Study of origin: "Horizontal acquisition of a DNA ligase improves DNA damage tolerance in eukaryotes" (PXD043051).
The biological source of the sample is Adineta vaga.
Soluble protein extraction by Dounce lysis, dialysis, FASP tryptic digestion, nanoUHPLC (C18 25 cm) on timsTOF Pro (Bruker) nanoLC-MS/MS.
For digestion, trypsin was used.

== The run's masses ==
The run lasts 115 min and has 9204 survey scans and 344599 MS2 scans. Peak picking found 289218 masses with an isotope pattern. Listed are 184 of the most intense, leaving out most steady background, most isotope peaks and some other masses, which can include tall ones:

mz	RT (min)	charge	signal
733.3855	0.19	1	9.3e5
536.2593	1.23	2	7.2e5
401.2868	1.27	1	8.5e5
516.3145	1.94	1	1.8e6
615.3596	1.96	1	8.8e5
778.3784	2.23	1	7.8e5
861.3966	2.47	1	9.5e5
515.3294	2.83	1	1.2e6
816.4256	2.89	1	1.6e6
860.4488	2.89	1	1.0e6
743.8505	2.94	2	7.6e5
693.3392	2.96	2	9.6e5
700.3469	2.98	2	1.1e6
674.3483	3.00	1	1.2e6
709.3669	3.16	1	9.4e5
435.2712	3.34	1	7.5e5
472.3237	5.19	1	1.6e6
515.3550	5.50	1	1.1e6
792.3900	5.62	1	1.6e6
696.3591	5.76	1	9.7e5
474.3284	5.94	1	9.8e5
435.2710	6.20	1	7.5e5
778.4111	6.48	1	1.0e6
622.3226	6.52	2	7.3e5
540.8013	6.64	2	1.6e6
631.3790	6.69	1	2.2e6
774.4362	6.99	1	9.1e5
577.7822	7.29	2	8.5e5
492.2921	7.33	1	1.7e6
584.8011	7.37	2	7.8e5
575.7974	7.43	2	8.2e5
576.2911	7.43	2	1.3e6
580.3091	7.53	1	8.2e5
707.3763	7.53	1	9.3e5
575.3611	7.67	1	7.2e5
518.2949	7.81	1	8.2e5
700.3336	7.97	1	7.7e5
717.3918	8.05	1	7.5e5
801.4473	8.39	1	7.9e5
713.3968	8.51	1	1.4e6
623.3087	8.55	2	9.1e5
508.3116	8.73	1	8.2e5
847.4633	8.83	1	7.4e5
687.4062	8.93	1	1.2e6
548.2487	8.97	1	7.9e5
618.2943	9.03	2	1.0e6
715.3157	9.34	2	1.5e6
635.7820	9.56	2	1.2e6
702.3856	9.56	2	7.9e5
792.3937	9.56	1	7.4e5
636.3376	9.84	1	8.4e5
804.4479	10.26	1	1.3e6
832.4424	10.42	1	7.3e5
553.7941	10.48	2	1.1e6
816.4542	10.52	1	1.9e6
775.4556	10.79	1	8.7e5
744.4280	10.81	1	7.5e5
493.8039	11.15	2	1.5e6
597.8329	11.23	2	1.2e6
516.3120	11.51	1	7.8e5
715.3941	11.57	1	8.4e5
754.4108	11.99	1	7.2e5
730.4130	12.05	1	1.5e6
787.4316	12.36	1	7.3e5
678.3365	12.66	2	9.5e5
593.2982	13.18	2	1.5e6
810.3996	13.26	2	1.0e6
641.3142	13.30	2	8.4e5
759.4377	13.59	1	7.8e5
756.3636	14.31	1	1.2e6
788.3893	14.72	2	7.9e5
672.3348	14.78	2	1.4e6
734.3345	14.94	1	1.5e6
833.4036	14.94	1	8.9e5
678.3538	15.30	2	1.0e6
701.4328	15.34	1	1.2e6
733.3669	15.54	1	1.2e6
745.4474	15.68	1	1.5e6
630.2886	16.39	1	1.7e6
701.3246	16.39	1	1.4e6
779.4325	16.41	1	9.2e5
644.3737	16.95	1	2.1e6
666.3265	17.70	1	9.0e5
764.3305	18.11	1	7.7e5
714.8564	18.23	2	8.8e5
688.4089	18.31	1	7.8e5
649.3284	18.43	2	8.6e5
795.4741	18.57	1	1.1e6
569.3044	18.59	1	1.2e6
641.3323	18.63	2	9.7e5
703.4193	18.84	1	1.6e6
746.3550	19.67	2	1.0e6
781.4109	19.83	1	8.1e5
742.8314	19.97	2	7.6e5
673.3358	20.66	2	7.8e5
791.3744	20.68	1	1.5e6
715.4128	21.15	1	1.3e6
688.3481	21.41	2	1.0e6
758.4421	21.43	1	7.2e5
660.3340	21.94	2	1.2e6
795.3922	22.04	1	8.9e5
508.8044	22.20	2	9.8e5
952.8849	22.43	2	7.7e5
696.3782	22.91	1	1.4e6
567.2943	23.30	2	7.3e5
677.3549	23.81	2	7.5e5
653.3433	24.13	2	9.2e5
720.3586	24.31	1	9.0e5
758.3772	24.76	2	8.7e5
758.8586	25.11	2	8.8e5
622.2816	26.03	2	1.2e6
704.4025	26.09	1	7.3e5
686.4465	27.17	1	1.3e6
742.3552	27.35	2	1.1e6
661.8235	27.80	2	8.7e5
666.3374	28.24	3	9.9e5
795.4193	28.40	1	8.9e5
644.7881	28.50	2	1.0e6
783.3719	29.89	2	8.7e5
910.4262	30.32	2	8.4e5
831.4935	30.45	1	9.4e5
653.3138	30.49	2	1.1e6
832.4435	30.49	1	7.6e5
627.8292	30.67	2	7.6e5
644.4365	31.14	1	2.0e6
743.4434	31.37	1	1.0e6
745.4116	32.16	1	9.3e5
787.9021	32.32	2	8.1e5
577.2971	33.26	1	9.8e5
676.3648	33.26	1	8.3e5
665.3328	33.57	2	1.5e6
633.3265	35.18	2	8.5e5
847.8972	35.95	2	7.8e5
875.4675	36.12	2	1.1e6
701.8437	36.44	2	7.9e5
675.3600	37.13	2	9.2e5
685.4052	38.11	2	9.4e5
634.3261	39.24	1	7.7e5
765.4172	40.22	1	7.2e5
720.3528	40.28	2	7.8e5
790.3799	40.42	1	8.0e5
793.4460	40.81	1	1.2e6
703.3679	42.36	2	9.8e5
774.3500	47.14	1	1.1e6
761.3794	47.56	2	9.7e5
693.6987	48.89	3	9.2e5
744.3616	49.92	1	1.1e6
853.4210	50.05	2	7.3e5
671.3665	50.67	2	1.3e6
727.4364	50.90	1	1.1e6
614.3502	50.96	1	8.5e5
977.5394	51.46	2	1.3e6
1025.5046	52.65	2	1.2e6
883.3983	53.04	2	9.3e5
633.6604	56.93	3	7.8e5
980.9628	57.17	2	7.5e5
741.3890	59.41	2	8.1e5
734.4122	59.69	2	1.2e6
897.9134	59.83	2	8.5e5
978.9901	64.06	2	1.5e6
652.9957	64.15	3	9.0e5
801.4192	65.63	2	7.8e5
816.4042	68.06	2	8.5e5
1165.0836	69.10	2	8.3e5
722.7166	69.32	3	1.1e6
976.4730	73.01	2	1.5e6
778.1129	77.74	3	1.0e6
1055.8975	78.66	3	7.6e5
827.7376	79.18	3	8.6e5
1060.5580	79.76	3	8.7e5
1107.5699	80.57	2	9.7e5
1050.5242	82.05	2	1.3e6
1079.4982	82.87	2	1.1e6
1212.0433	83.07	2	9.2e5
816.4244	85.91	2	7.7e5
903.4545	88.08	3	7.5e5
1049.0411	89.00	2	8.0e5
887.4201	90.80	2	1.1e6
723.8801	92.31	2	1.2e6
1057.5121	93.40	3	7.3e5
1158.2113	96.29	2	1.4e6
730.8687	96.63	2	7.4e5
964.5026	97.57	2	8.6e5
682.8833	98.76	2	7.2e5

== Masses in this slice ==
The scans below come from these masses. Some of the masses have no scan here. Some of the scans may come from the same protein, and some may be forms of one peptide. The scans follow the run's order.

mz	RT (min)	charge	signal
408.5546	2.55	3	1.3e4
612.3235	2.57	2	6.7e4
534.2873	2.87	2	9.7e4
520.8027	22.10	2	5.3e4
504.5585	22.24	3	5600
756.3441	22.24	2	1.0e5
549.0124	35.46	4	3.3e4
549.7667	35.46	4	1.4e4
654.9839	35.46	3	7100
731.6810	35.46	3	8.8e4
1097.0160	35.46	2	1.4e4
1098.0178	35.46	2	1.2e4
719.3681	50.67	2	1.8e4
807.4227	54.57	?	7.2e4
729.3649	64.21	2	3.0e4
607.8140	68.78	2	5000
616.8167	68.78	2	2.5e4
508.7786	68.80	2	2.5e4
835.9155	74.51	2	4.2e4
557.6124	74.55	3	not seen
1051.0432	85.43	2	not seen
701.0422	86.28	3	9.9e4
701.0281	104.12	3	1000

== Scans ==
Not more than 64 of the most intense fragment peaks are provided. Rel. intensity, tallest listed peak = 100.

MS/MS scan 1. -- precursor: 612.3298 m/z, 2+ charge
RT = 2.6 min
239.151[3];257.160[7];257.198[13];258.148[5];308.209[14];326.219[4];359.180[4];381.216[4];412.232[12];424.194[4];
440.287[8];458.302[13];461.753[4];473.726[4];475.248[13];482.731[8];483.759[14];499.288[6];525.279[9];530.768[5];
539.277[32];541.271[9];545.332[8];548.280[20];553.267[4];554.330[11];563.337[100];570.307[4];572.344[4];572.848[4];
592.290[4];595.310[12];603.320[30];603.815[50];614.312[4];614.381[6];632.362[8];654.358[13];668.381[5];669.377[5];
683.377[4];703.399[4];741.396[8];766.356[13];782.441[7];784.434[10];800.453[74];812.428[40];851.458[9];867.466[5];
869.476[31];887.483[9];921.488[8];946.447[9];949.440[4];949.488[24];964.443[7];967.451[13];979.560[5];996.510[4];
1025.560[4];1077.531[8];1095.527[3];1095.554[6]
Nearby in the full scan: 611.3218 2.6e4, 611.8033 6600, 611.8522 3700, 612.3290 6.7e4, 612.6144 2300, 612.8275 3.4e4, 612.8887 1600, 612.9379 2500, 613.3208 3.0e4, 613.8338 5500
Peak annotations: [(570.31, "y5"), (683.38, "y6 +L"), (996.51, "y9 +PSE"), (412.23, "b4"), (541.27, "b5 +E"), (654.36, "b6 +L"), (741.40, "b7 +S"), (812.43, "b8 +A"), (949.49, "b9 +H"), (475.25, "b9++"), (1077.53, "b10 +Q"), (539.28, "b10++"), (257.16, "y2-H2O"), (258.15, "y2-NH3"), (553.27, "y5-NH3"), (525.28, "y10-H2O++"), (530.77, "b10-NH3++"), (784.43, "a8"), (921.49, "a9"), (603.32, "p-H2O++"), (603.82, "p-NH3++"), (424.19, "internal SAHQ")]
Candidate: RAPSELSAHQK [very high, 99%]
Protein: Proteasome subunit alpha type-1 (EDS130_LOCUS2478, A0A813W0Y1, Adineta ricciae)

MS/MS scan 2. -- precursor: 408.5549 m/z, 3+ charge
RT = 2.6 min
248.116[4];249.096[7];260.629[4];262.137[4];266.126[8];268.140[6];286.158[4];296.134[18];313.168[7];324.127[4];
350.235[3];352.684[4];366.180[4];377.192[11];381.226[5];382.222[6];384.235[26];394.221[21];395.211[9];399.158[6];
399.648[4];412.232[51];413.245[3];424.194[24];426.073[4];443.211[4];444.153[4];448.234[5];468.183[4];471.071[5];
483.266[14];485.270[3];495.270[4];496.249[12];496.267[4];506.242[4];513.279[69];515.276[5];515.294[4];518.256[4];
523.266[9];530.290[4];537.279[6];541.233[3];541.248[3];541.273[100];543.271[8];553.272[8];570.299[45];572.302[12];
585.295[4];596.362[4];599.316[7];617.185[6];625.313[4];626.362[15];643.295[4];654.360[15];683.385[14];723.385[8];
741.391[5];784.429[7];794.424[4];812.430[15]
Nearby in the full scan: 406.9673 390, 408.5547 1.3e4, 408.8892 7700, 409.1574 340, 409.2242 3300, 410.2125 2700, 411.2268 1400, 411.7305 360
The same neutral mass as scan 1, in a different charge state and at about the same time. Shared peaks include scan 1's b4, b5, b6, b7, b8, y5 and y6.
Peak annotations: [(483.27, "y4"), (570.30, "y5 +S"), (683.39, "y6 +L"), (412.23, "b4"), (541.27, "b5 +E"), (654.36, "b6 +L"), (741.39, "b7 +S"), (812.43, "b8 +A"), (553.27, "y5-NH3"), (394.22, "b4-H2O"), (523.27, "b5-H2O"), (262.14, "b5-H2O++"), (723.39, "b7-H2O"), (794.42, "b8-H2O"), (384.24, "a4"), (513.28, "a5"), (626.36, "a6"), (784.43, "a8"), (266.13, "internal HQ"), (296.13, "internal SAH"), (424.19, "internal SAHQ")]
Candidate: RAPSELSAHQK [very high, 99%]
Protein: Proteasome subunit alpha type-1 (EDS130_LOCUS2478, A0A813W0Y1, Adineta ricciae)

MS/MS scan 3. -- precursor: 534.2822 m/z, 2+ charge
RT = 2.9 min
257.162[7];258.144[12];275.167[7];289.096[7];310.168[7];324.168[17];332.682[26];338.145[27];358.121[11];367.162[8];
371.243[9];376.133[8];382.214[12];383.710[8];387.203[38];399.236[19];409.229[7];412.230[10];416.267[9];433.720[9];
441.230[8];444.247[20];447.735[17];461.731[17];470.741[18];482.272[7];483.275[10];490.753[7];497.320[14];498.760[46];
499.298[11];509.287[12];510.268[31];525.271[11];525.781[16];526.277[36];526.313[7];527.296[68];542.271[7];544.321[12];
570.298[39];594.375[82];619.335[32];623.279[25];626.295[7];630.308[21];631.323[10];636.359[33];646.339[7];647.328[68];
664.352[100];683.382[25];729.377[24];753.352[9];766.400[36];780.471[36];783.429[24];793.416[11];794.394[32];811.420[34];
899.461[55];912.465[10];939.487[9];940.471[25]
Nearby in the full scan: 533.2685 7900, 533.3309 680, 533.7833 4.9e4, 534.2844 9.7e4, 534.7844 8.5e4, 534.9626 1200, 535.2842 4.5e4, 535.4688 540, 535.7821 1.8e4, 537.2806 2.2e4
Against scan 2, the neutral mass is about 156.09 Da lighter. The peaks in common include scan 2's y4, y5 and y6.
Peak annotations: [(275.17, "y2 +QK"), (412.23, "y3 +H"), (483.28, "y4 +A"), (570.30, "y5 +S"), (683.38, "y6 +L"), (899.46, "y8 +SE"), (498.76, "y9++ +P"), (257.16, "y2-H2O"), (258.14, "y2-NH3"), (441.23, "y8-H2O++"), (367.16, "b4-H2O"), (525.27, "p-H2O++")]
Candidate: APSELSAHQK [high, 95%]
Protein: Proteasome subunit alpha type-1 (EDS130_LOCUS2478, A0A813W0Y1, Adineta ricciae)

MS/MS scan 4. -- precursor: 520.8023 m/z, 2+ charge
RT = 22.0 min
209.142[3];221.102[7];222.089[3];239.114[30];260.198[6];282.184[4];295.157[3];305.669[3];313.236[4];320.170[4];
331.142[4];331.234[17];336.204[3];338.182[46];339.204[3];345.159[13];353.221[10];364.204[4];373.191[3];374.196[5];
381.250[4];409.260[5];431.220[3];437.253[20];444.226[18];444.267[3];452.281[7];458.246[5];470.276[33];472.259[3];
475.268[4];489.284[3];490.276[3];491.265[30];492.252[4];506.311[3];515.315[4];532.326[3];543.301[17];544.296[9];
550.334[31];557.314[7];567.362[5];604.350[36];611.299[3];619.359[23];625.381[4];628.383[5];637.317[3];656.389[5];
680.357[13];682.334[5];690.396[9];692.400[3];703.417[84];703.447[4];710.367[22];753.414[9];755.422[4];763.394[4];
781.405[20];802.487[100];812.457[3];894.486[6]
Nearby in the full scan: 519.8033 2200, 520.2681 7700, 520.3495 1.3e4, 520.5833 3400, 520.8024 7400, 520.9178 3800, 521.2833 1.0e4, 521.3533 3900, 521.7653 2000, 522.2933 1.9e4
Peak annotations: [(260.20, "y2 +LK"), (331.23, "y3 +A"), (491.27, "y4 +C[Carbamidomethyl]"), (604.35, "y5 +L"), (703.42, "y6 +V"), (802.49, "y7 +V"), (470.28, "y8++ +H"), (239.11, "b2 +TH"), (338.18, "b3 +V"), (437.25, "b4 +V"), (550.33, "b5 +L"), (710.37, "b6 +C[Carbamidomethyl]"), (781.41, "b7 +A"), (894.49, "b8 +L"), (221.10, "b2-H2O"), (320.17, "b3-H2O"), (532.33, "b5-H2O"), (763.39, "b7-H2O"), (753.41, "a7"), (336.20, "internal HVV"), (345.16, "internal LC[Carbamidomethyl]A"), (373.19, "internal VLC[Carbamidomethyl]"), (444.23, "internal VLC[Carbamidomethyl]A"), (458.25, "internal LC[Carbamidomethyl]AL"), (472.26, "internal VVLC[Carbamidomethyl]")]
Candidate: THVVLC[Carbamidomethyl]ALK [very high, 99%]
Protein: Proteasome subunit alpha type-1 (EDS130_LOCUS2478, A0A813W0Y1, Adineta ricciae)

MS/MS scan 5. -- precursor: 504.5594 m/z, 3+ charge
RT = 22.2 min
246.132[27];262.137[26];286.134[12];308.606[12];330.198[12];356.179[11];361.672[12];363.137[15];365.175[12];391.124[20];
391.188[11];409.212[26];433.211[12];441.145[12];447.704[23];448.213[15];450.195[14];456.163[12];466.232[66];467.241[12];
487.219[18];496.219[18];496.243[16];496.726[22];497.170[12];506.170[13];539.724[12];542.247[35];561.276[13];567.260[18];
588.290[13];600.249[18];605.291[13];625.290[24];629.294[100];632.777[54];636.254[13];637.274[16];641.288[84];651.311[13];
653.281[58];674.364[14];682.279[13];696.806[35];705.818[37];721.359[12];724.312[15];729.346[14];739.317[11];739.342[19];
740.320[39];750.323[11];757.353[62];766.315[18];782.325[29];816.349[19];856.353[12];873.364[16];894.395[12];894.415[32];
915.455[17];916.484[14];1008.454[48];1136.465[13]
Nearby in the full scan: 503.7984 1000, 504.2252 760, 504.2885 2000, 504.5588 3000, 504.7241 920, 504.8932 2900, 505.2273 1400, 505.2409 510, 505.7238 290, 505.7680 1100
Peak annotations: [(262.14, "y2 +DK"), (409.21, "y3 +F"), (466.23, "y4 +G"), (629.29, "y5 +Y"), (757.35, "y6 +Q"), (894.42, "y7 +H"), (447.70, "y7++"), (1008.45, "y8 +N"), (561.28, "y9++ +I"), (641.29, "y10++ +C[Carbamidomethyl]"), (705.82, "y11++ +E"), (391.12, "b3 +TEC[Carbamidomethyl]"), (448.21, "y4-H2O"), (739.34, "y6-H2O"), (740.32, "y6-NH3"), (496.22, "y8-NH3++"), (632.78, "y10-NH3++"), (696.81, "y11-H2O++"), (600.25, "b5-H2O"), (363.14, "a3")]
Candidate: TEC[Carbamidomethyl]INHQYGFDK [very high, 99%]
Protein: Proteasome subunit alpha type-1 (EDS130_LOCUS2478, A0A813W0Y1, Adineta ricciae)

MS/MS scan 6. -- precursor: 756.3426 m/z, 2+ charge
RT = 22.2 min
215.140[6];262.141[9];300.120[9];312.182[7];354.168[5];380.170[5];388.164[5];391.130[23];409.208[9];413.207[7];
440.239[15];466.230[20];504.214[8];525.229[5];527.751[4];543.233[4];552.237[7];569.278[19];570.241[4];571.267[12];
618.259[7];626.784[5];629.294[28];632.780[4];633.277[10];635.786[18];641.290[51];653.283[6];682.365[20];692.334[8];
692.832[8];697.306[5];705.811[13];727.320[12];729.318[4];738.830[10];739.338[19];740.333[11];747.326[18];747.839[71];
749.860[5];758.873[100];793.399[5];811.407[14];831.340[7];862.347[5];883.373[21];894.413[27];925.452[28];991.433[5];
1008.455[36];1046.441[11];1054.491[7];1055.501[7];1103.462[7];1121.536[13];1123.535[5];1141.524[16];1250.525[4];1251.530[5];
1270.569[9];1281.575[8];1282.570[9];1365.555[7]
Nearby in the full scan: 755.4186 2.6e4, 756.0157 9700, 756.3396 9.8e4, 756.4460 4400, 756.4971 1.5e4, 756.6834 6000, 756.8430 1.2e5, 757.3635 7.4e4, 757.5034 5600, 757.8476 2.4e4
The same neutral mass as scan 5, at another charge and at about the same time. Shared peaks include scan 5's y2, y3, y4, y5, y7, y8, y10++ and y11++.
Peak annotations: [(262.14, "y2 +DK"), (409.21, "y3 +F"), (466.23, "y4 +G"), (629.29, "y5 +Y"), (894.41, "y7 +HQ"), (1008.46, "y8 +N"), (1121.54, "y9 +I"), (1281.58, "y10 +C[Carbamidomethyl]"), (641.29, "y10++"), (705.81, "y11++ +E"), (391.13, "b3 +TEC[Carbamidomethyl]"), (504.21, "b4 +I"), (618.26, "b5 +N"), (883.37, "b7 +HQ"), (1046.44, "b8 +Y"), (1103.46, "b9 +G"), (552.24, "b9++"), (1250.53, "b10 +F"), (1365.56, "b11 +D"), (739.34, "y6-H2O"), (740.33, "y6-NH3"), (991.43, "y8-NH3"), (632.78, "y10-NH3++"), (697.31, "y11-NH3++"), (543.23, "b9-H2O++"), (747.33, "p-H2O++"), (380.17, "internal NHQ"), (388.16, "internal C[Carbamidomethyl]IN"), (525.23, "internal C[Carbamidomethyl]INH"), (1251.53, "b10 13C"), (1282.57, "y10 13C")]
Candidate: TEC[Carbamidomethyl]INHQYGFDK [high, 90%]
Protein: Proteasome subunit alpha type-1 (EDS130_LOCUS2478, A0A813W0Y1, Adineta ricciae)

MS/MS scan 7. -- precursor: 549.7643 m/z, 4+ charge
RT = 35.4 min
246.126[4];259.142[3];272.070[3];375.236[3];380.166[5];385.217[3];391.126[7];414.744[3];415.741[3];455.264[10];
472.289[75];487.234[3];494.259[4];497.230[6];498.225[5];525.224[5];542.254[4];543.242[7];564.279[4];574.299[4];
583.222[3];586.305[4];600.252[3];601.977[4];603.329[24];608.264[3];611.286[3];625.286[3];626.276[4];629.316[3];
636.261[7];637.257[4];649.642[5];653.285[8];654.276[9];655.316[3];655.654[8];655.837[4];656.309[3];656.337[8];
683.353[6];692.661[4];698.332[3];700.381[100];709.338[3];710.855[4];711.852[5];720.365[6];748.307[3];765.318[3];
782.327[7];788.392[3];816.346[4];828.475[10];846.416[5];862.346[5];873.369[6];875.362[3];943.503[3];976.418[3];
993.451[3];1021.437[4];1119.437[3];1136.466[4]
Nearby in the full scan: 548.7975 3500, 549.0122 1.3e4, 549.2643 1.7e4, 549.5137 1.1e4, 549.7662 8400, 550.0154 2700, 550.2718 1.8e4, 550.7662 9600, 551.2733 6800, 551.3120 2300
Peak annotations: [(375.24, "y3 +VTR"), (472.29, "y4 +P"), (603.33, "y5 +M"), (700.38, "y6 +P"), (828.48, "y7 +K"), (414.74, "y7++"), (943.50, "y8 +D"), (574.30, "y10++ +GF"), (655.84, "y11++ +Y"), (788.39, "y13++ +HQ"), (391.13, "b3 +TEC[Carbamidomethyl]"), (259.14, "y2-NH3"), (455.26, "y4-NH3"), (586.31, "y5-NH3"), (683.35, "y6-NH3"), (710.86, "y12-H2O++"), (600.25, "b5-H2O"), (380.17, "internal NHQ"), (525.22, "internal C[Carbamidomethyl]INH"), (656.34, "y11++ 13C")]
Candidate: TEC[Carbamidomethyl]INHQYGFDKPMPVTR picked at isotope +3 [high, 95%]
Protein: Proteasome subunit alpha type-1 (EDS130_LOCUS2478, A0A813W0Y1, Adineta ricciae)

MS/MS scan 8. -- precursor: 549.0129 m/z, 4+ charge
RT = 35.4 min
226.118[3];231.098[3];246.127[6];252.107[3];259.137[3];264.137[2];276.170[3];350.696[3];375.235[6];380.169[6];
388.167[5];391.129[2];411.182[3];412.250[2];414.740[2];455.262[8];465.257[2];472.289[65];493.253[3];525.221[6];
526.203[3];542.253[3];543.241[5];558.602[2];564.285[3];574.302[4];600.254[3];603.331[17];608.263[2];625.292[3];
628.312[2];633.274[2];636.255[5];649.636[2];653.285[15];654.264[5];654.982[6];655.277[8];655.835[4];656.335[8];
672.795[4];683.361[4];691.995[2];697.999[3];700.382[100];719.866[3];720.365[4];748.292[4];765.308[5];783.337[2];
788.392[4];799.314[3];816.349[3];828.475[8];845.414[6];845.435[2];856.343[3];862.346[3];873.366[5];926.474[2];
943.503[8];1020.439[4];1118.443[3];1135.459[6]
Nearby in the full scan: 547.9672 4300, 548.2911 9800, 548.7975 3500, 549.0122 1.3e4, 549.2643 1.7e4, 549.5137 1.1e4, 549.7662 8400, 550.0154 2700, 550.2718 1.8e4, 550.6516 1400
Against scan 5, the neutral mass is about 681.37 Da heavier. Recurring here: that scan's b3. Shifted by that mass, divided by the ion's charge: scan 5's y2 to 943.50 (y8 here), y7++ to 788.39 (y13++ here).
Peak annotations: [(276.17, "y2 +TR"), (375.24, "y3 +V"), (472.29, "y4 +P"), (603.33, "y5 +M"), (700.38, "y6 +P"), (350.70, "y6++"), (828.48, "y7 +K"), (414.74, "y7++"), (943.50, "y8 +D"), (574.30, "y10++ +GF"), (655.84, "y11++ +Y"), (719.87, "y12++ +Q"), (788.39, "y13++ +H"), (845.41, "y14++ +N"), (654.98, "y16+++ +C[Carbamidomethyl]I"), (698.00, "y17+++ +E"), (231.10, "b2 +TE"), (391.13, "b3 +C[Carbamidomethyl]"), (259.14, "y2-NH3"), (455.26, "y4-NH3"), (683.36, "y6-NH3"), (926.47, "y8-NH3"), (380.17, "internal NHQ"), (388.17, "internal C[Carbamidomethyl]IN"), (493.25, "internal INHQ"), (525.22, "internal C[Carbamidomethyl]INH"), (720.37, "y12++ 13C")]
Candidate: TEC[Carbamidomethyl]INHQYGFDKPMPVTR [very high, 99%]
Protein: Proteasome subunit alpha type-1 (EDS130_LOCUS2478, A0A813W0Y1, Adineta ricciae)

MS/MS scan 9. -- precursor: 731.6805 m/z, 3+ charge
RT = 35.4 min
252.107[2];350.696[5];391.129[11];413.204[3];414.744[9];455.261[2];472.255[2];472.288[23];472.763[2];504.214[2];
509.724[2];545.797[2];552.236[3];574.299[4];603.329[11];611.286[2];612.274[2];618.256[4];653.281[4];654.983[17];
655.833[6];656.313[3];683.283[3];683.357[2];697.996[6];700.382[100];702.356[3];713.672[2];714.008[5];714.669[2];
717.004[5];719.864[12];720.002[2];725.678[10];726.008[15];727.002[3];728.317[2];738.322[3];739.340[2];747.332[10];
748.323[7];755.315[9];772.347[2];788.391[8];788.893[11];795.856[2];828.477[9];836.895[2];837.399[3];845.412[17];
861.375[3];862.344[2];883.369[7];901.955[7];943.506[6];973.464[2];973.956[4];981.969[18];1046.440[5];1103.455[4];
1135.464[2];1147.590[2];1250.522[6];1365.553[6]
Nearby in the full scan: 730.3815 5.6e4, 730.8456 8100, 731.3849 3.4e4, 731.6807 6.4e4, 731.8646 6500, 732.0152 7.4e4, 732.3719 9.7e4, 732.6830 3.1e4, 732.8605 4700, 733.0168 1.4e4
Same neutral mass as scan 8, at another charge and at about the same time. The peaks in common include scan 8's y8, y10++, y11++, y12++, y13++, y14++, y16+++ and y17+++.
Peak annotations: [(472.29, "y4"), (603.33, "y5 +M"), (700.38, "y6 +P"), (350.70, "y6++"), (828.48, "y7 +K"), (414.74, "y7++"), (943.51, "y8 +D"), (472.26, "y8++"), (545.80, "y9++ +F"), (1147.59, "y10 +G"), (574.30, "y10++"), (655.83, "y11++ +Y"), (719.86, "y12++ +Q"), (788.39, "y13++ +H"), (845.41, "y14++ +N"), (901.96, "y15++ +I"), (981.97, "y16++ +C[Carbamidomethyl]"), (654.98, "y16+++"), (698.00, "y17+++ +E"), (391.13, "b3 +TEC[Carbamidomethyl]"), (504.21, "b4 +I"), (618.26, "b5 +N"), (755.32, "b6 +H"), (883.37, "b7 +Q"), (1046.44, "b8 +Y"), (1103.46, "b9 +G"), (552.24, "b9++"), (1250.52, "b10 +F"), (1365.55, "b11 +D"), (683.28, "b11++"), (747.33, "b12++ +K"), (795.86, "b13++ +P"), (861.38, "b14++ +M"), (455.26, "y4-NH3"), (683.36, "y6-NH3"), (836.90, "y14-NH3++"), (973.46, "y16-NH3++"), (738.32, "b12-H2O++"), (725.68, "p-H2O+++"), (726.01, "p-NH3+++"), (252.11, "internal NH"), (788.89, "y13++ 13C"), (837.40, "y14-NH3++ 13C")]
Candidate: TEC[Carbamidomethyl]INHQYGFDKPMPVTR [very high, 99%]
Protein: Proteasome subunit alpha type-1 (EDS130_LOCUS2478, A0A813W0Y1, Adineta ricciae)

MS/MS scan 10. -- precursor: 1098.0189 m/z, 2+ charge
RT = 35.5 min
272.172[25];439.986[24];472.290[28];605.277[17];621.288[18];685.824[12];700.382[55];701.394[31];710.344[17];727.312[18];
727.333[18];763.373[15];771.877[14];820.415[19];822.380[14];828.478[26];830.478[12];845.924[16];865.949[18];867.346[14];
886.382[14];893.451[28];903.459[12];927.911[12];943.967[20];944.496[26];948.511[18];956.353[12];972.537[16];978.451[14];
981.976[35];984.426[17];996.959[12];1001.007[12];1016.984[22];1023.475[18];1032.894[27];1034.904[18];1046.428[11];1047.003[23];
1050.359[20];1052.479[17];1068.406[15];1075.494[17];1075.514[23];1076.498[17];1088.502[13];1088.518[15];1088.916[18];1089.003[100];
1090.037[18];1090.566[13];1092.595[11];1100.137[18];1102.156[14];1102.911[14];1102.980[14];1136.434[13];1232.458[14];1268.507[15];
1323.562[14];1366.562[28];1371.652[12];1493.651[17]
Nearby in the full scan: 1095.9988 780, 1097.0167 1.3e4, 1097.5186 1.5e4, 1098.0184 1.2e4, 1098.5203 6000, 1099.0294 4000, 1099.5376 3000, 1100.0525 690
Peak annotations: [(472.29, "y4"), (700.38, "y6 +PM"), (828.48, "y7 +K"), (1090.57, "y9 +FD"), (981.98, "y16++"), (1046.43, "b8"), (1493.65, "b12"), (893.45, "y15-NH3++"), (1088.50, "p-NH3++"), (1089.00, "p-NH3++ 13C")]
Candidate: TEC[Carbamidomethyl]INHQYGFDKPMPVTR picked at isotope +2 [moderate, 80%] or other [very low, 20%]
Protein: Proteasome subunit alpha type-1 (EDS130_LOCUS2478, A0A813W0Y1, Adineta ricciae), if the peptide is right

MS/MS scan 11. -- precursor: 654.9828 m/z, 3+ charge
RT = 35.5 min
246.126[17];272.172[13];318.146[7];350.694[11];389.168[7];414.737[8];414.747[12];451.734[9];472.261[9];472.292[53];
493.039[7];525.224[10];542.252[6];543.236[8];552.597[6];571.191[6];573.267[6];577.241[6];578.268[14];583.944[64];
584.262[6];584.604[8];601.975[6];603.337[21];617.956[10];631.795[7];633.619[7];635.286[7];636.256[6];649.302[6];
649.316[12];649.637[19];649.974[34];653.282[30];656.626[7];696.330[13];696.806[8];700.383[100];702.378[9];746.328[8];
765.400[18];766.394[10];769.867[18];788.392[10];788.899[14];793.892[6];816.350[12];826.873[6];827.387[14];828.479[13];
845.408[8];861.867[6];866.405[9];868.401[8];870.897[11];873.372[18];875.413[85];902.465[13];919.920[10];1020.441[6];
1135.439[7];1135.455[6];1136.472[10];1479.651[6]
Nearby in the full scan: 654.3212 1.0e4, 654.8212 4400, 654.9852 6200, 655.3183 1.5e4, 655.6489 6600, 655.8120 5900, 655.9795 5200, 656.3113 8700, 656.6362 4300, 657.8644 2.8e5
Compared with scan 9, the neutral mass is about 230.09 Da lighter. The two peak together, so the shorter may have broken off the longer in the ion source. The peaks in common include scan 9's y5, y6, y6++, y7, y7++, y8++, y13++ and y14++. Shifted by that mass: that scan's b6 to 525.22 (b4 here), b7 to 653.28 (b5 here), b8 to 816.35 (b6 here), b9 to 873.37 (b7 here), b10 to 1020.44 (b8 here).
Peak annotations: [(472.29, "y4"), (603.34, "y5 +M"), (700.38, "y6 +P"), (350.69, "y6++"), (828.48, "y7 +K"), (414.74, "y7++"), (472.26, "y8++ +D"), (788.39, "y13++"), (845.41, "y14++ +N"), (525.22, "b4"), (653.28, "b5 +Q"), (816.35, "b6 +Y"), (873.37, "b7 +G"), (1020.44, "b8 +F"), (1135.46, "b9 +D"), (746.33, "b12++ +KPM"), (636.26, "b5-NH3"), (246.13, "a2"), (649.30, "p-NH3+++"), (543.24, "internal NHQY"), (788.90, "y13++ 13C")]
Candidate: C[Carbamidomethyl]INHQYGFDKPMPVTR [very high, 99%]
Protein: Proteasome subunit alpha type-1 (EDS130_LOCUS2478, A0A813W0Y1, Adineta ricciae)

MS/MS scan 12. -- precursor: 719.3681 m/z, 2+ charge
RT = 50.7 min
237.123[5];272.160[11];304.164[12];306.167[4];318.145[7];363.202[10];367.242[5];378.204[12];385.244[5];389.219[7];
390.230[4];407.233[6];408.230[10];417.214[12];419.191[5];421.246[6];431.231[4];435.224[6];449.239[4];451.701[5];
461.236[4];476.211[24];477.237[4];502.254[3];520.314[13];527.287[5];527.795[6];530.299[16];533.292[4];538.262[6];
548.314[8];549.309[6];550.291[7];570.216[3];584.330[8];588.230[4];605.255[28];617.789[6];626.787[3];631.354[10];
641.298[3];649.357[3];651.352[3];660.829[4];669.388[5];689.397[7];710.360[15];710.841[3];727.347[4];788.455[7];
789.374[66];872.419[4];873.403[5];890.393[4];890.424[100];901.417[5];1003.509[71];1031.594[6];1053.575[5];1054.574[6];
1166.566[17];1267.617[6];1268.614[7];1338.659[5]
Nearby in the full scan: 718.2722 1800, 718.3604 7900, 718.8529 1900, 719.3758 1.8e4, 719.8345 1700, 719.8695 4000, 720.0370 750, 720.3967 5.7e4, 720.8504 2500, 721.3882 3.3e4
Peak annotations: [(304.16, "y2 +ER"), (419.19, "y3 +D"), (476.21, "y4 +G"), (605.26, "y5 +E"), (789.37, "y7 +AI"), (890.42, "y8 +T"), (1003.51, "y9 +L"), (502.25, "y9++"), (1166.57, "y10 +Y"), (1338.66, "y12 +TA"), (272.16, "b3 +VTA"), (435.22, "b4 +Y"), (548.31, "b5 +L"), (649.36, "b6 +T"), (588.23, "y5-NH3"), (872.42, "y8-H2O"), (873.40, "y8-NH3"), (660.83, "y12-H2O++"), (417.21, "b4-H2O"), (530.30, "b5-H2O"), (631.35, "b6-H2O"), (407.23, "a4"), (520.31, "a5"), (710.36, "p-H2O++"), (378.20, "internal YLT"), (449.24, "internal TAYL")]
Candidate: VTAYLTAIEGDER [very high, 98%]
Protein: a variant or close relative of Proteasome subunit alpha type-1 (EDS130_LOCUS2478, A0A813W0Y1, Adineta ricciae)

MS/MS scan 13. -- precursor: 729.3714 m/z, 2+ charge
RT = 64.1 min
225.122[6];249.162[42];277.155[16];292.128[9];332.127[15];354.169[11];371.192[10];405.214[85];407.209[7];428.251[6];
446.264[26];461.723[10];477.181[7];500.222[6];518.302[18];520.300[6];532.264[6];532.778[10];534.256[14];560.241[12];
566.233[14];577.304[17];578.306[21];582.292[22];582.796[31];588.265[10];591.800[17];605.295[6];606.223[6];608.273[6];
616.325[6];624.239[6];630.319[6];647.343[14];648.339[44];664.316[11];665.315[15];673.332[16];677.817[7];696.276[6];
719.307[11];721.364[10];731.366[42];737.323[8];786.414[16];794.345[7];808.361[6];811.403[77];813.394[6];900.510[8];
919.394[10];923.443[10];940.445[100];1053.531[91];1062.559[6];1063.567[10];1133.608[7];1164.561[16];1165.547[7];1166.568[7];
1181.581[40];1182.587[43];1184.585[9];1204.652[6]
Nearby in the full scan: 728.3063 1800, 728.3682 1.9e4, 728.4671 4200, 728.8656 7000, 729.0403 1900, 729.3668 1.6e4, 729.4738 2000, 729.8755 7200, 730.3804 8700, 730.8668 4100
Peak annotations: [(446.26, "y4"), (577.30, "y5 +M"), (648.34, "y6 +A"), (811.40, "y7 +Y"), (940.45, "y8 +E"), (1053.53, "y9 +I"), (1181.58, "y10 +Q"), (277.16, "b2 +LY"), (405.21, "b3 +Q"), (518.30, "b4 +I"), (647.34, "b5 +E"), (428.25, "y4-H2O"), (461.72, "y8-H2O++"), (1164.56, "y10-NH3"), (582.29, "y10-H2O++"), (664.32, "y11-NH3++"), (630.32, "b5-NH3"), (249.16, "a2"), (292.13, "internal YQ"), (332.13, "internal AME"), (371.19, "internal QIE"), (534.26, "internal YQIE"), (582.80, "y10-H2O++ 13C"), (1182.59, "y10 13C")]
Candidate: LYQIEYAMEAVK [very high, 99%]
Protein: Proteasome subunit alpha type-1 (EDS130_LOCUS2478, A0A813W0Y1, Adineta ricciae)

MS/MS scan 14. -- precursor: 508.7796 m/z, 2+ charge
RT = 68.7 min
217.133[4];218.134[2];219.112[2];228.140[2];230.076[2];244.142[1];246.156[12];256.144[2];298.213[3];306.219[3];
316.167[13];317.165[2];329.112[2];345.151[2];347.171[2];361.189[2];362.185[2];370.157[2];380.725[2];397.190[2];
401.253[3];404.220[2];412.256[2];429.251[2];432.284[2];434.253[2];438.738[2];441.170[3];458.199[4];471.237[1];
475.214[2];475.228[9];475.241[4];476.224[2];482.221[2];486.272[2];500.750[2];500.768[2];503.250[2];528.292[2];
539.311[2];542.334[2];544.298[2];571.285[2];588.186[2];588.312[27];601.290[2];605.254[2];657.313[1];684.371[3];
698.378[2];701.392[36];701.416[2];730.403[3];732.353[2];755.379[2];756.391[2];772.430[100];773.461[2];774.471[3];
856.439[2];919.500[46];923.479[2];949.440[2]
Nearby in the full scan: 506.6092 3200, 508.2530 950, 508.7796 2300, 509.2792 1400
Peak annotations: [(246.16, "y2 +AR"), (475.23, "y4 +ND"), (588.31, "y5 +L"), (701.39, "y6 +I"), (772.43, "y7 +A"), (919.50, "y8 +F"), (316.17, "b3 +PFA"), (429.25, "b4 +I"), (542.33, "b5 +L"), (458.20, "y4-NH3"), (571.29, "y5-NH3"), (684.37, "y6-NH3"), (217.13, "a2"), (401.25, "a4"), (219.11, "internal FA"), (230.08, "internal ND"), (298.21, "internal AIL"), (412.26, "internal AILN")]
Candidate: PFAILNDAR [low, 50%] or PFALLNDAR [low, 50%]
I/L variants: identical fragment masses.
Protein: a variant or close relative of Proteasome subunit alpha type-1 (EDS130_LOCUS2478, A0A813W0Y1, Adineta ricciae)

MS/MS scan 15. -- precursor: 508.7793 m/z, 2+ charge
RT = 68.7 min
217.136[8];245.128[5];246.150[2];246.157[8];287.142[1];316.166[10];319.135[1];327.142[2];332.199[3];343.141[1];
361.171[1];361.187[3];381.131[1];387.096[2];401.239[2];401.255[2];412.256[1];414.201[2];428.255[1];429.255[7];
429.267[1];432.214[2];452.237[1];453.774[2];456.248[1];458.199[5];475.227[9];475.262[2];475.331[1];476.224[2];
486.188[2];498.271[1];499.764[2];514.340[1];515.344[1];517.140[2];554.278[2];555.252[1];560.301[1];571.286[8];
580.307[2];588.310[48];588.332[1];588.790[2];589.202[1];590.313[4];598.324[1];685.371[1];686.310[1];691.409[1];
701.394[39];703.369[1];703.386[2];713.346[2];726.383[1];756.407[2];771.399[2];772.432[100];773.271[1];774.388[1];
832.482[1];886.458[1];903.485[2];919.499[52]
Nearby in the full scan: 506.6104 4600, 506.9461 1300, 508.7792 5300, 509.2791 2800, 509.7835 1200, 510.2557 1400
Peak annotations: [(246.16, "y2 +AR"), (361.19, "y3 +D"), (475.23, "y4 +N"), (588.31, "y5 +L"), (701.39, "y6 +I"), (772.43, "y7 +A"), (919.50, "y8 +F"), (245.13, "b2 +PF"), (316.17, "b3 +A"), (429.26, "b4 +I"), (771.40, "b7 +LND"), (458.20, "y4-NH3"), (571.29, "y5-NH3"), (217.14, "a2"), (401.26, "a4"), (332.20, "internal FAI"), (412.26, "internal AILN"), (414.20, "internal LNDA"), (456.25, "internal ILND")]
Candidate: PFAILNDAR [low, 50%] or PFALLNDAR [low, 50%]
I/L variants: identical fragment masses.
Protein: a variant or close relative of Proteasome subunit alpha type-1 (EDS130_LOCUS2478, A0A813W0Y1, Adineta ricciae)

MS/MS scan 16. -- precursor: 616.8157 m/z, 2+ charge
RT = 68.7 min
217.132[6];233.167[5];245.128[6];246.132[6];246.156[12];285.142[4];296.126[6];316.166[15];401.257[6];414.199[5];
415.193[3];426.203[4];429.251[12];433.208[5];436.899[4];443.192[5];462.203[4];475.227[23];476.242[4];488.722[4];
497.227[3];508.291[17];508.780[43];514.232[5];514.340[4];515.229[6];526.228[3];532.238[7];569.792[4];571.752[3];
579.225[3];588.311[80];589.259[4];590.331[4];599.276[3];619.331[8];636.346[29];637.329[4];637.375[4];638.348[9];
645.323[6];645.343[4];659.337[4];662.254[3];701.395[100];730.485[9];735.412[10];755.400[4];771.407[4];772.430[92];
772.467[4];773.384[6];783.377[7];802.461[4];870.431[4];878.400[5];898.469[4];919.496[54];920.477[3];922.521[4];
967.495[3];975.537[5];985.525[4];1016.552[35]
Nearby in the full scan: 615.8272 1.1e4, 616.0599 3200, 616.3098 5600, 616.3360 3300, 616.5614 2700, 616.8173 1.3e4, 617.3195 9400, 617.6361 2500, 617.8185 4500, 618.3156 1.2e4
Peak annotations: [(246.16, "y2 +AR"), (475.23, "y4 +ND"), (588.31, "y5 +L"), (701.40, "y6 +I"), (772.43, "y7 +A"), (919.50, "y8 +F"), (1016.55, "y9 +P"), (508.78, "y9++"), (532.24, "b5"), (645.32, "b6 +I"), (755.40, "y7-NH3"), (296.13, "b3-H2O"), (443.19, "b4-H2O"), (514.23, "b5-H2O"), (217.13, "internal PF-CO"), (245.13, "internal PF"), (316.17, "internal PFA"), (414.20, "internal LNDA"), (429.25, "internal PFAI")]
Candidate: DTPFAILNDAR [low, 50%] or DTPFALLNDAR [low, 50%]
I/L variants: identical fragment masses.
Protein: a variant or close relative of Proteasome subunit alpha type-1 (EDS130_LOCUS2478, A0A813W0Y1, Adineta ricciae)

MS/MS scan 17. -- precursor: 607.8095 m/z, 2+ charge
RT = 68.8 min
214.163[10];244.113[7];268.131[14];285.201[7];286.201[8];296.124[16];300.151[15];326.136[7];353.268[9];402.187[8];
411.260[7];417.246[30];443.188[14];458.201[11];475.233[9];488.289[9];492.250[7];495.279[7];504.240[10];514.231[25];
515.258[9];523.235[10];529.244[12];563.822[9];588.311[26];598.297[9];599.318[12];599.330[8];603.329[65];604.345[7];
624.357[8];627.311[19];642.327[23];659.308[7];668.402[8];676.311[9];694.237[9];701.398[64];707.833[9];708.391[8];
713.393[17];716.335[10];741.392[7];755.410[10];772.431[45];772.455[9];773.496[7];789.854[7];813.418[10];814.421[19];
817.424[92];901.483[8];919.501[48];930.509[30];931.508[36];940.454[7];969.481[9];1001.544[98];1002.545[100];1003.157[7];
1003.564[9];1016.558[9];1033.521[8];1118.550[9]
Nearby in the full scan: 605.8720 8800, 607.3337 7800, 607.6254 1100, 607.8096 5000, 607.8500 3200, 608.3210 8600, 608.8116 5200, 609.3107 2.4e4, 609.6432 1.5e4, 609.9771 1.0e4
Peak annotations: [(475.23, "y4"), (588.31, "y5 +L"), (701.40, "y6 +I"), (772.43, "y7 +A"), (919.50, "y8 +F"), (1016.56, "y9 +P"), (296.12, "b3 +DT[Dehydrated]P"), (443.19, "b4 +F"), (514.23, "b5 +A"), (627.31, "b6 +I"), (969.48, "b9 +LND"), (458.20, "y4-NH3"), (755.41, "y7-NH3"), (901.48, "y8-H2O"), (268.13, "a3"), (599.32, "a6")]
Candidate: DT[Dehydrated]PFAILNDAR [low, 40%] or D[Dehydrated]TPFAILNDAR [very low, 25%] or D[Dehydrated]TPFALLNDAR [very low, 25%]
Protein: a variant or close relative of Proteasome subunit alpha type-1 (EDS130_LOCUS2478, A0A813W0Y1, Adineta ricciae)

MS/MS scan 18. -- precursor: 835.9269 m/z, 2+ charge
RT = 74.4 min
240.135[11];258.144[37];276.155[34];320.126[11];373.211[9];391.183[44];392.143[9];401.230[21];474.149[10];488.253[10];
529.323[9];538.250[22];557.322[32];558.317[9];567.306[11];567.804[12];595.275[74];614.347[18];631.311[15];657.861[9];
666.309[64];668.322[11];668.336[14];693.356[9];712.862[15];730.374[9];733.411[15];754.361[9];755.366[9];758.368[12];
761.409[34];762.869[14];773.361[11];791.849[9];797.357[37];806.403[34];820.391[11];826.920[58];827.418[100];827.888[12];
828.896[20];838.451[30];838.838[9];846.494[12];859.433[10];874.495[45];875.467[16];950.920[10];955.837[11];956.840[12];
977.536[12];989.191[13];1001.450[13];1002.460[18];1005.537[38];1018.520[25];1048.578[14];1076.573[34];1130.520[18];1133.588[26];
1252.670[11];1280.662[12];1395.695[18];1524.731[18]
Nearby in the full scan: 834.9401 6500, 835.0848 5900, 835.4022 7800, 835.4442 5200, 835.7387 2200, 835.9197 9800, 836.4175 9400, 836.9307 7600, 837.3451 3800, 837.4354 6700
Peak annotations: [(276.16, "y2 +EK"), (391.18, "y3 +D"), (538.25, "y4 +F"), (595.28, "y5 +G"), (666.31, "y6 +A"), (797.36, "y7 +M"), (401.23, "b3 +RPF"), (557.32, "b5 +GV"), (614.35, "b6 +G"), (761.41, "b7 +F"), (874.50, "b8 +L"), (1005.54, "b9 +M"), (1076.57, "b10 +A"), (1133.59, "b11 +G"), (567.31, "b11++"), (1280.66, "b12 +F"), (1395.70, "b13 +D"), (1524.73, "b14 +E"), (762.87, "b14++"), (258.14, "y2-H2O"), (754.36, "b14-NH3++"), (529.32, "a5"), (733.41, "a7"), (846.49, "a8"), (977.54, "a9"), (1048.58, "a10"), (1252.67, "a12"), (826.92, "p-H2O++"), (827.42, "p-NH3++"), (320.13, "internal GFD"), (392.14, "internal FDE"), (567.80, "b11++ 13C")]
Candidate: RPFGVGFLMAGFDEK [very high, 99%]
Protein: a variant or close relative of Proteasome subunit alpha type-1 (EDS130_LOCUS2478, A0A813W0Y1, Adineta ricciae)

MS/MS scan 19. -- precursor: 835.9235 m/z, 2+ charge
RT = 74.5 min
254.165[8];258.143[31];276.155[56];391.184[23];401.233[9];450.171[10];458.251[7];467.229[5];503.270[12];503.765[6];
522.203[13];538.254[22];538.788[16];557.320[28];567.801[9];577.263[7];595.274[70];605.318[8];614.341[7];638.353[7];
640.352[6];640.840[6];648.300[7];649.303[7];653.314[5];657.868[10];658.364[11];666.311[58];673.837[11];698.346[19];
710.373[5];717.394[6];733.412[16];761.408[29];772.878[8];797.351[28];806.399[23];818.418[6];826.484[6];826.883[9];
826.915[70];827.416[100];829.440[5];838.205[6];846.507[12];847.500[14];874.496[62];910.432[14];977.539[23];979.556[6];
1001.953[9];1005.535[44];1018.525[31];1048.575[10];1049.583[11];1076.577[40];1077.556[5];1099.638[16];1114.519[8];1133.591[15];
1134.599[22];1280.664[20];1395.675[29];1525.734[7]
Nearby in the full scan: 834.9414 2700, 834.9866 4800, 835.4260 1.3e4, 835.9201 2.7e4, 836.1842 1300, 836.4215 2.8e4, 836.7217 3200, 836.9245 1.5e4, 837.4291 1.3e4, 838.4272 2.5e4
Same precursor as scan 18 and at about the same time. Recurring here: scan 18's b12, b13, y2, y3, y4, y5, y6 and y7.
Peak annotations: [(276.16, "y2 +EK"), (391.18, "y3 +D"), (538.25, "y4 +F"), (595.27, "y5 +G"), (666.31, "y6 +A"), (797.35, "y7 +M"), (910.43, "y8 +L"), (1114.52, "y10 +GF"), (254.17, "b2 +RP"), (401.23, "b3 +F"), (458.25, "b4 +G"), (557.32, "b5 +V"), (614.34, "b6 +G"), (761.41, "b7 +F"), (874.50, "b8 +L"), (1005.54, "b9 +M"), (503.27, "b9++"), (1076.58, "b10 +A"), (538.79, "b10++"), (1133.59, "b11 +G"), (1280.66, "b12 +F"), (640.84, "b12++"), (1395.68, "b13 +D"), (698.35, "b13++"), (258.14, "y2-H2O"), (577.26, "y5-H2O"), (648.30, "y6-H2O"), (733.41, "a7"), (977.54, "a9"), (1048.58, "a10"), (826.92, "p-H2O++"), (827.42, "p-NH3++"), (1049.58, "a10 13C")]
Candidate: RPFGVGFLMAGFDEK [very high, 99%]
Protein: a variant or close relative of Proteasome subunit alpha type-1 (EDS130_LOCUS2478, A0A813W0Y1, Adineta ricciae)

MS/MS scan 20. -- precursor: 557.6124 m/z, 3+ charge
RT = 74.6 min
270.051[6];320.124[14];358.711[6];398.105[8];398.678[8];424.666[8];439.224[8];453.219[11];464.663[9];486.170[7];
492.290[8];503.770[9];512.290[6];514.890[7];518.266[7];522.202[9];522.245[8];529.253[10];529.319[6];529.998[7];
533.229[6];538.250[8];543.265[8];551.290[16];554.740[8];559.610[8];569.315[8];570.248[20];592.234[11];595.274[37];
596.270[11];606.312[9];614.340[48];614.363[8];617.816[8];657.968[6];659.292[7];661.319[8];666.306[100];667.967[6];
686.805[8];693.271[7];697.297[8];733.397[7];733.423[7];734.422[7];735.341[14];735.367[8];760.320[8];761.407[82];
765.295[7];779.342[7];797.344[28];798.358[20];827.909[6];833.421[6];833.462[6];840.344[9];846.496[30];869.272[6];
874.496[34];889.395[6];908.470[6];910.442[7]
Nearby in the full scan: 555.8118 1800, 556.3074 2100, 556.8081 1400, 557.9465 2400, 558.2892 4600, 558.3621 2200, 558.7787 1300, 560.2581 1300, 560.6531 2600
Same neutral mass as scan 19, at another charge and at about the same time. Shared peaks include scan 19's b6, b7, b8, y4, y5, y6, y7 and y8.
Peak annotations: [(538.25, "y4"), (595.27, "y5 +G"), (666.31, "y6 +A"), (797.34, "y7 +M"), (910.44, "y8 +L"), (529.25, "y9++ +F"), (614.34, "b6"), (761.41, "b7 +F"), (874.50, "b8 +L"), (779.34, "y7-H2O"), (846.50, "a8"), (320.12, "internal GFD")]
Candidate: RPFGVGFLMAGFDEK [high, 90%]
Protein: a variant or close relative of Proteasome subunit alpha type-1 (EDS130_LOCUS2478, A0A813W0Y1, Adineta ricciae)

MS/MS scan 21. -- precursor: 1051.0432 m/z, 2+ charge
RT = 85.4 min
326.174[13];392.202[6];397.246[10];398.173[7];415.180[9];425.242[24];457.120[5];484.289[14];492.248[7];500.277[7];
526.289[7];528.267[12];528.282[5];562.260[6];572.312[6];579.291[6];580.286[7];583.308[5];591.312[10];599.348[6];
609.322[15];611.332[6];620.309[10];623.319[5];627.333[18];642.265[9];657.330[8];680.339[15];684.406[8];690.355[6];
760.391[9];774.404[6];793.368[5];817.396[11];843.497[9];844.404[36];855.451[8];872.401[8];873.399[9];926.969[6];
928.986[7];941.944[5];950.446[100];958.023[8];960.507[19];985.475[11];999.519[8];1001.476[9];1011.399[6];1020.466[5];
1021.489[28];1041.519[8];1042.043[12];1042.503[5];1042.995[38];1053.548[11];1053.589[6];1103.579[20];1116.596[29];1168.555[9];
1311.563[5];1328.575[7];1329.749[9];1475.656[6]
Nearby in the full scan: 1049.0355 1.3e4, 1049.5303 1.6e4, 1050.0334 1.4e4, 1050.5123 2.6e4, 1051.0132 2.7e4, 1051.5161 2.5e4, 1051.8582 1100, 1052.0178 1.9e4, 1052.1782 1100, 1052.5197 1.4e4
Peak annotations: [(760.39, "y8"), (960.51, "y10 +SI"), (1116.60, "y12 +GV"), (855.45, "y17++"), (928.99, "y18++ +F"), (392.20, "b3 +IMF"), (620.31, "b5 +ID"), (872.40, "b7 +DH"), (985.48, "b8 +I"), (1042.50, "b9 +G"), (844.40, "a7"), (1042.04, "p-H2O++"), (873.40, "b7 13C")]
Candidate: IMFIDDHIGVSIAGLASDAR [high, 90%]
Protein: Proteasome subunit alpha type-1 (EDS130_LOCUS2478, A0A813W0Y1, Adineta ricciae)

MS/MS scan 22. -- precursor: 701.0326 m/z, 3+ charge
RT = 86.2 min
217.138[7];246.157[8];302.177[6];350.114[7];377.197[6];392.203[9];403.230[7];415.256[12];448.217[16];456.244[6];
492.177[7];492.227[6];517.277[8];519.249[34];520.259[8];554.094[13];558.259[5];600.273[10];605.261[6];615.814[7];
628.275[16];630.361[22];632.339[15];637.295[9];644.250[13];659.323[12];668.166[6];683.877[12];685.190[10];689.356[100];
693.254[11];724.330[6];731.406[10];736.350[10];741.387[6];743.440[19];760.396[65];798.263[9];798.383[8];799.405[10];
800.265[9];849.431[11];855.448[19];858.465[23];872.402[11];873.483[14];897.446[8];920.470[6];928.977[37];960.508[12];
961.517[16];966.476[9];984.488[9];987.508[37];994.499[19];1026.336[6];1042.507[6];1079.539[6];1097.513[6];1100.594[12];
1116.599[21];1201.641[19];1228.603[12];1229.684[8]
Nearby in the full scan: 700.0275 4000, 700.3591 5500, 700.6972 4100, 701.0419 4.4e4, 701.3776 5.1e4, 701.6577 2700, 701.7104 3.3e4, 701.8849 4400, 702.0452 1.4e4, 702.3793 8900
Same neutral mass as scan 21, at another charge. Shared peaks include that scan's b3, b7, b9, y8, y10, y12, y17++ and y18++.
Peak annotations: [(246.16, "y2 +AR"), (448.22, "y4 +SD"), (519.25, "y5 +A"), (632.34, "y6 +L"), (689.36, "y7 +G"), (760.40, "y8 +A"), (873.48, "y9 +I"), (960.51, "y10 +S"), (1116.60, "y12 +GV"), (1229.68, "y13 +I"), (683.88, "y14++ +H"), (741.39, "y15++ +D"), (855.45, "y17++ +ID"), (928.98, "y18++ +F"), (994.50, "y19++ +M"), (392.20, "b3 +IMF"), (872.40, "b7"), (1042.51, "b9 +IG"), (1228.60, "b11 +VS"), (920.47, "y18-NH3++"), (217.14, "a2")]
Candidate: IMFIDDHIGVSIAGLASDAR [very high, 99%]
Protein: Proteasome subunit alpha type-1 (EDS130_LOCUS2478, A0A813W0Y1, Adineta ricciae)

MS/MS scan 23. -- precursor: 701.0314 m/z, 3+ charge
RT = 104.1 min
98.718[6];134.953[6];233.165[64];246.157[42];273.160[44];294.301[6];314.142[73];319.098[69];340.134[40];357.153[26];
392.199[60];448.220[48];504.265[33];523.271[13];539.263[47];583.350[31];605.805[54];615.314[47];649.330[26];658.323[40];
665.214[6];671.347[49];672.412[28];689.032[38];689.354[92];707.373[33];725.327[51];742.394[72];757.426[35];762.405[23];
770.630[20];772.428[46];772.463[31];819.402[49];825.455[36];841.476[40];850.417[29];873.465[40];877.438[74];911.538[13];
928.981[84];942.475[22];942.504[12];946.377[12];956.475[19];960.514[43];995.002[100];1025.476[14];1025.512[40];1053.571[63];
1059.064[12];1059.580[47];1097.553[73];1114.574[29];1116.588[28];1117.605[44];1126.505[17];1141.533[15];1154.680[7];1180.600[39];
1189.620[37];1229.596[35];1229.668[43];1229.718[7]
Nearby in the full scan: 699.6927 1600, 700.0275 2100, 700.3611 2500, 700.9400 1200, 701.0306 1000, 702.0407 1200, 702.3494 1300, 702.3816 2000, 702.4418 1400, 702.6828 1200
The same neutral mass as scan 21, at another charge, but 19 min later. The peaks in common include that scan's b3, y10, y12 and y18++.
Peak annotations: [(246.16, "y2 +AR"), (448.22, "y4 +SD"), (689.35, "y7 +GLA"), (873.47, "y9 +IA"), (960.51, "y10 +S"), (1059.58, "y11 +V"), (1116.59, "y12 +G"), (1229.67, "y13 +I"), (928.98, "y18++"), (392.20, "b3 +IMF"), (671.35, "b12++"), (615.31, "y6-NH3"), (742.39, "y8-H2O"), (942.50, "y10-H2O"), (605.81, "b11-H2O++")]
Candidate: IMFIDDHIGVSIAGLASDAR [very high, 99%]
Protein: Proteasome subunit alpha type-1 (EDS130_LOCUS2478, A0A813W0Y1, Adineta ricciae)

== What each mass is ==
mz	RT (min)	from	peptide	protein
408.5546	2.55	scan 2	RAPSELSAHQK	Proteasome subunit alpha type-1 (A0A813W0Y1)
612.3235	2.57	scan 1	RAPSELSAHQK	Proteasome subunit alpha type-1 (A0A813W0Y1)
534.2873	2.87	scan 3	APSELSAHQK	Proteasome subunit alpha type-1 (A0A813W0Y1)
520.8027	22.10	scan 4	THVVLC[Carbamidomethyl]ALK	Proteasome subunit alpha type-1 (A0A813W0Y1)
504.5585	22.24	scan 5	TEC[Carbamidomethyl]INHQYGFDK	Proteasome subunit alpha type-1 (A0A813W0Y1)
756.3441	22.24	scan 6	TEC[Carbamidomethyl]INHQYGFDK	Proteasome subunit alpha type-1 (A0A813W0Y1)
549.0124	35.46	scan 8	TEC[Carbamidomethyl]INHQYGFDKPMPVTR	Proteasome subunit alpha type-1 (A0A813W0Y1)
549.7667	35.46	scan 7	TEC[Carbamidomethyl]INHQYGFDKPMPVTR picked at isotope +3	Proteasome subunit alpha type-1 (A0A813W0Y1)
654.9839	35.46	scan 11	C[Carbamidomethyl]INHQYGFDKPMPVTR	Proteasome subunit alpha type-1 (A0A813W0Y1)
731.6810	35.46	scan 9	TEC[Carbamidomethyl]INHQYGFDKPMPVTR	Proteasome subunit alpha type-1 (A0A813W0Y1)
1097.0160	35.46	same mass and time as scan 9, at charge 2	TEC[Carbamidomethyl]INHQYGFDKPMPVTR	Proteasome subunit alpha type-1 (A0A813W0Y1)
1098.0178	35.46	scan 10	TEC[Carbamidomethyl]INHQYGFDKPMPVTR picked at isotope +2 (uncertain)	Proteasome subunit alpha type-1 (A0A813W0Y1), if the peptide is right
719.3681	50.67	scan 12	VTAYLTAIEGDER	a variant or close relative of Proteasome subunit alpha type-1 (A0A813W0Y1)
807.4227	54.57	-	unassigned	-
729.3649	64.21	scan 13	LYQIEYAMEAVK	Proteasome subunit alpha type-1 (A0A813W0Y1)
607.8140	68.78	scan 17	DT[Dehydrated]PFAILNDAR (site uncertain)	a variant or close relative of Proteasome subunit alpha type-1 (A0A813W0Y1)
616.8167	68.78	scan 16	DTPFAILNDAR (I or L uncertain)	a variant or close relative of Proteasome subunit alpha type-1 (A0A813W0Y1)
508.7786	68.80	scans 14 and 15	PFAILNDAR (I or L uncertain)	a variant or close relative of Proteasome subunit alpha type-1 (A0A813W0Y1)
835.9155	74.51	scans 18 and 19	RPFGVGFLMAGFDEK	a variant or close relative of Proteasome subunit alpha type-1 (A0A813W0Y1)
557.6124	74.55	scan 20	RPFGVGFLMAGFDEK	a variant or close relative of Proteasome subunit alpha type-1 (A0A813W0Y1)
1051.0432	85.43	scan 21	IMFIDDHIGVSIAGLASDAR	Proteasome subunit alpha type-1 (A0A813W0Y1)
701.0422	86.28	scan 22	IMFIDDHIGVSIAGLASDAR	Proteasome subunit alpha type-1 (A0A813W0Y1)
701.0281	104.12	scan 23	IMFIDDHIGVSIAGLASDAR	Proteasome subunit alpha type-1 (A0A813W0Y1)

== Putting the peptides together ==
- Scans 1, 2, 3, 4, 5, 6, 7, 8, 9, 11, 12, 13, 14, 15, 16, 17, 18, 19, 20, 21, 22 and 23: 12 peptides of Proteasome subunit alpha type-1 (EDS130_LOCUS2478, A0A813W0Y1, Adineta ricciae) or of its close relatives. Scan 10 may belong here too.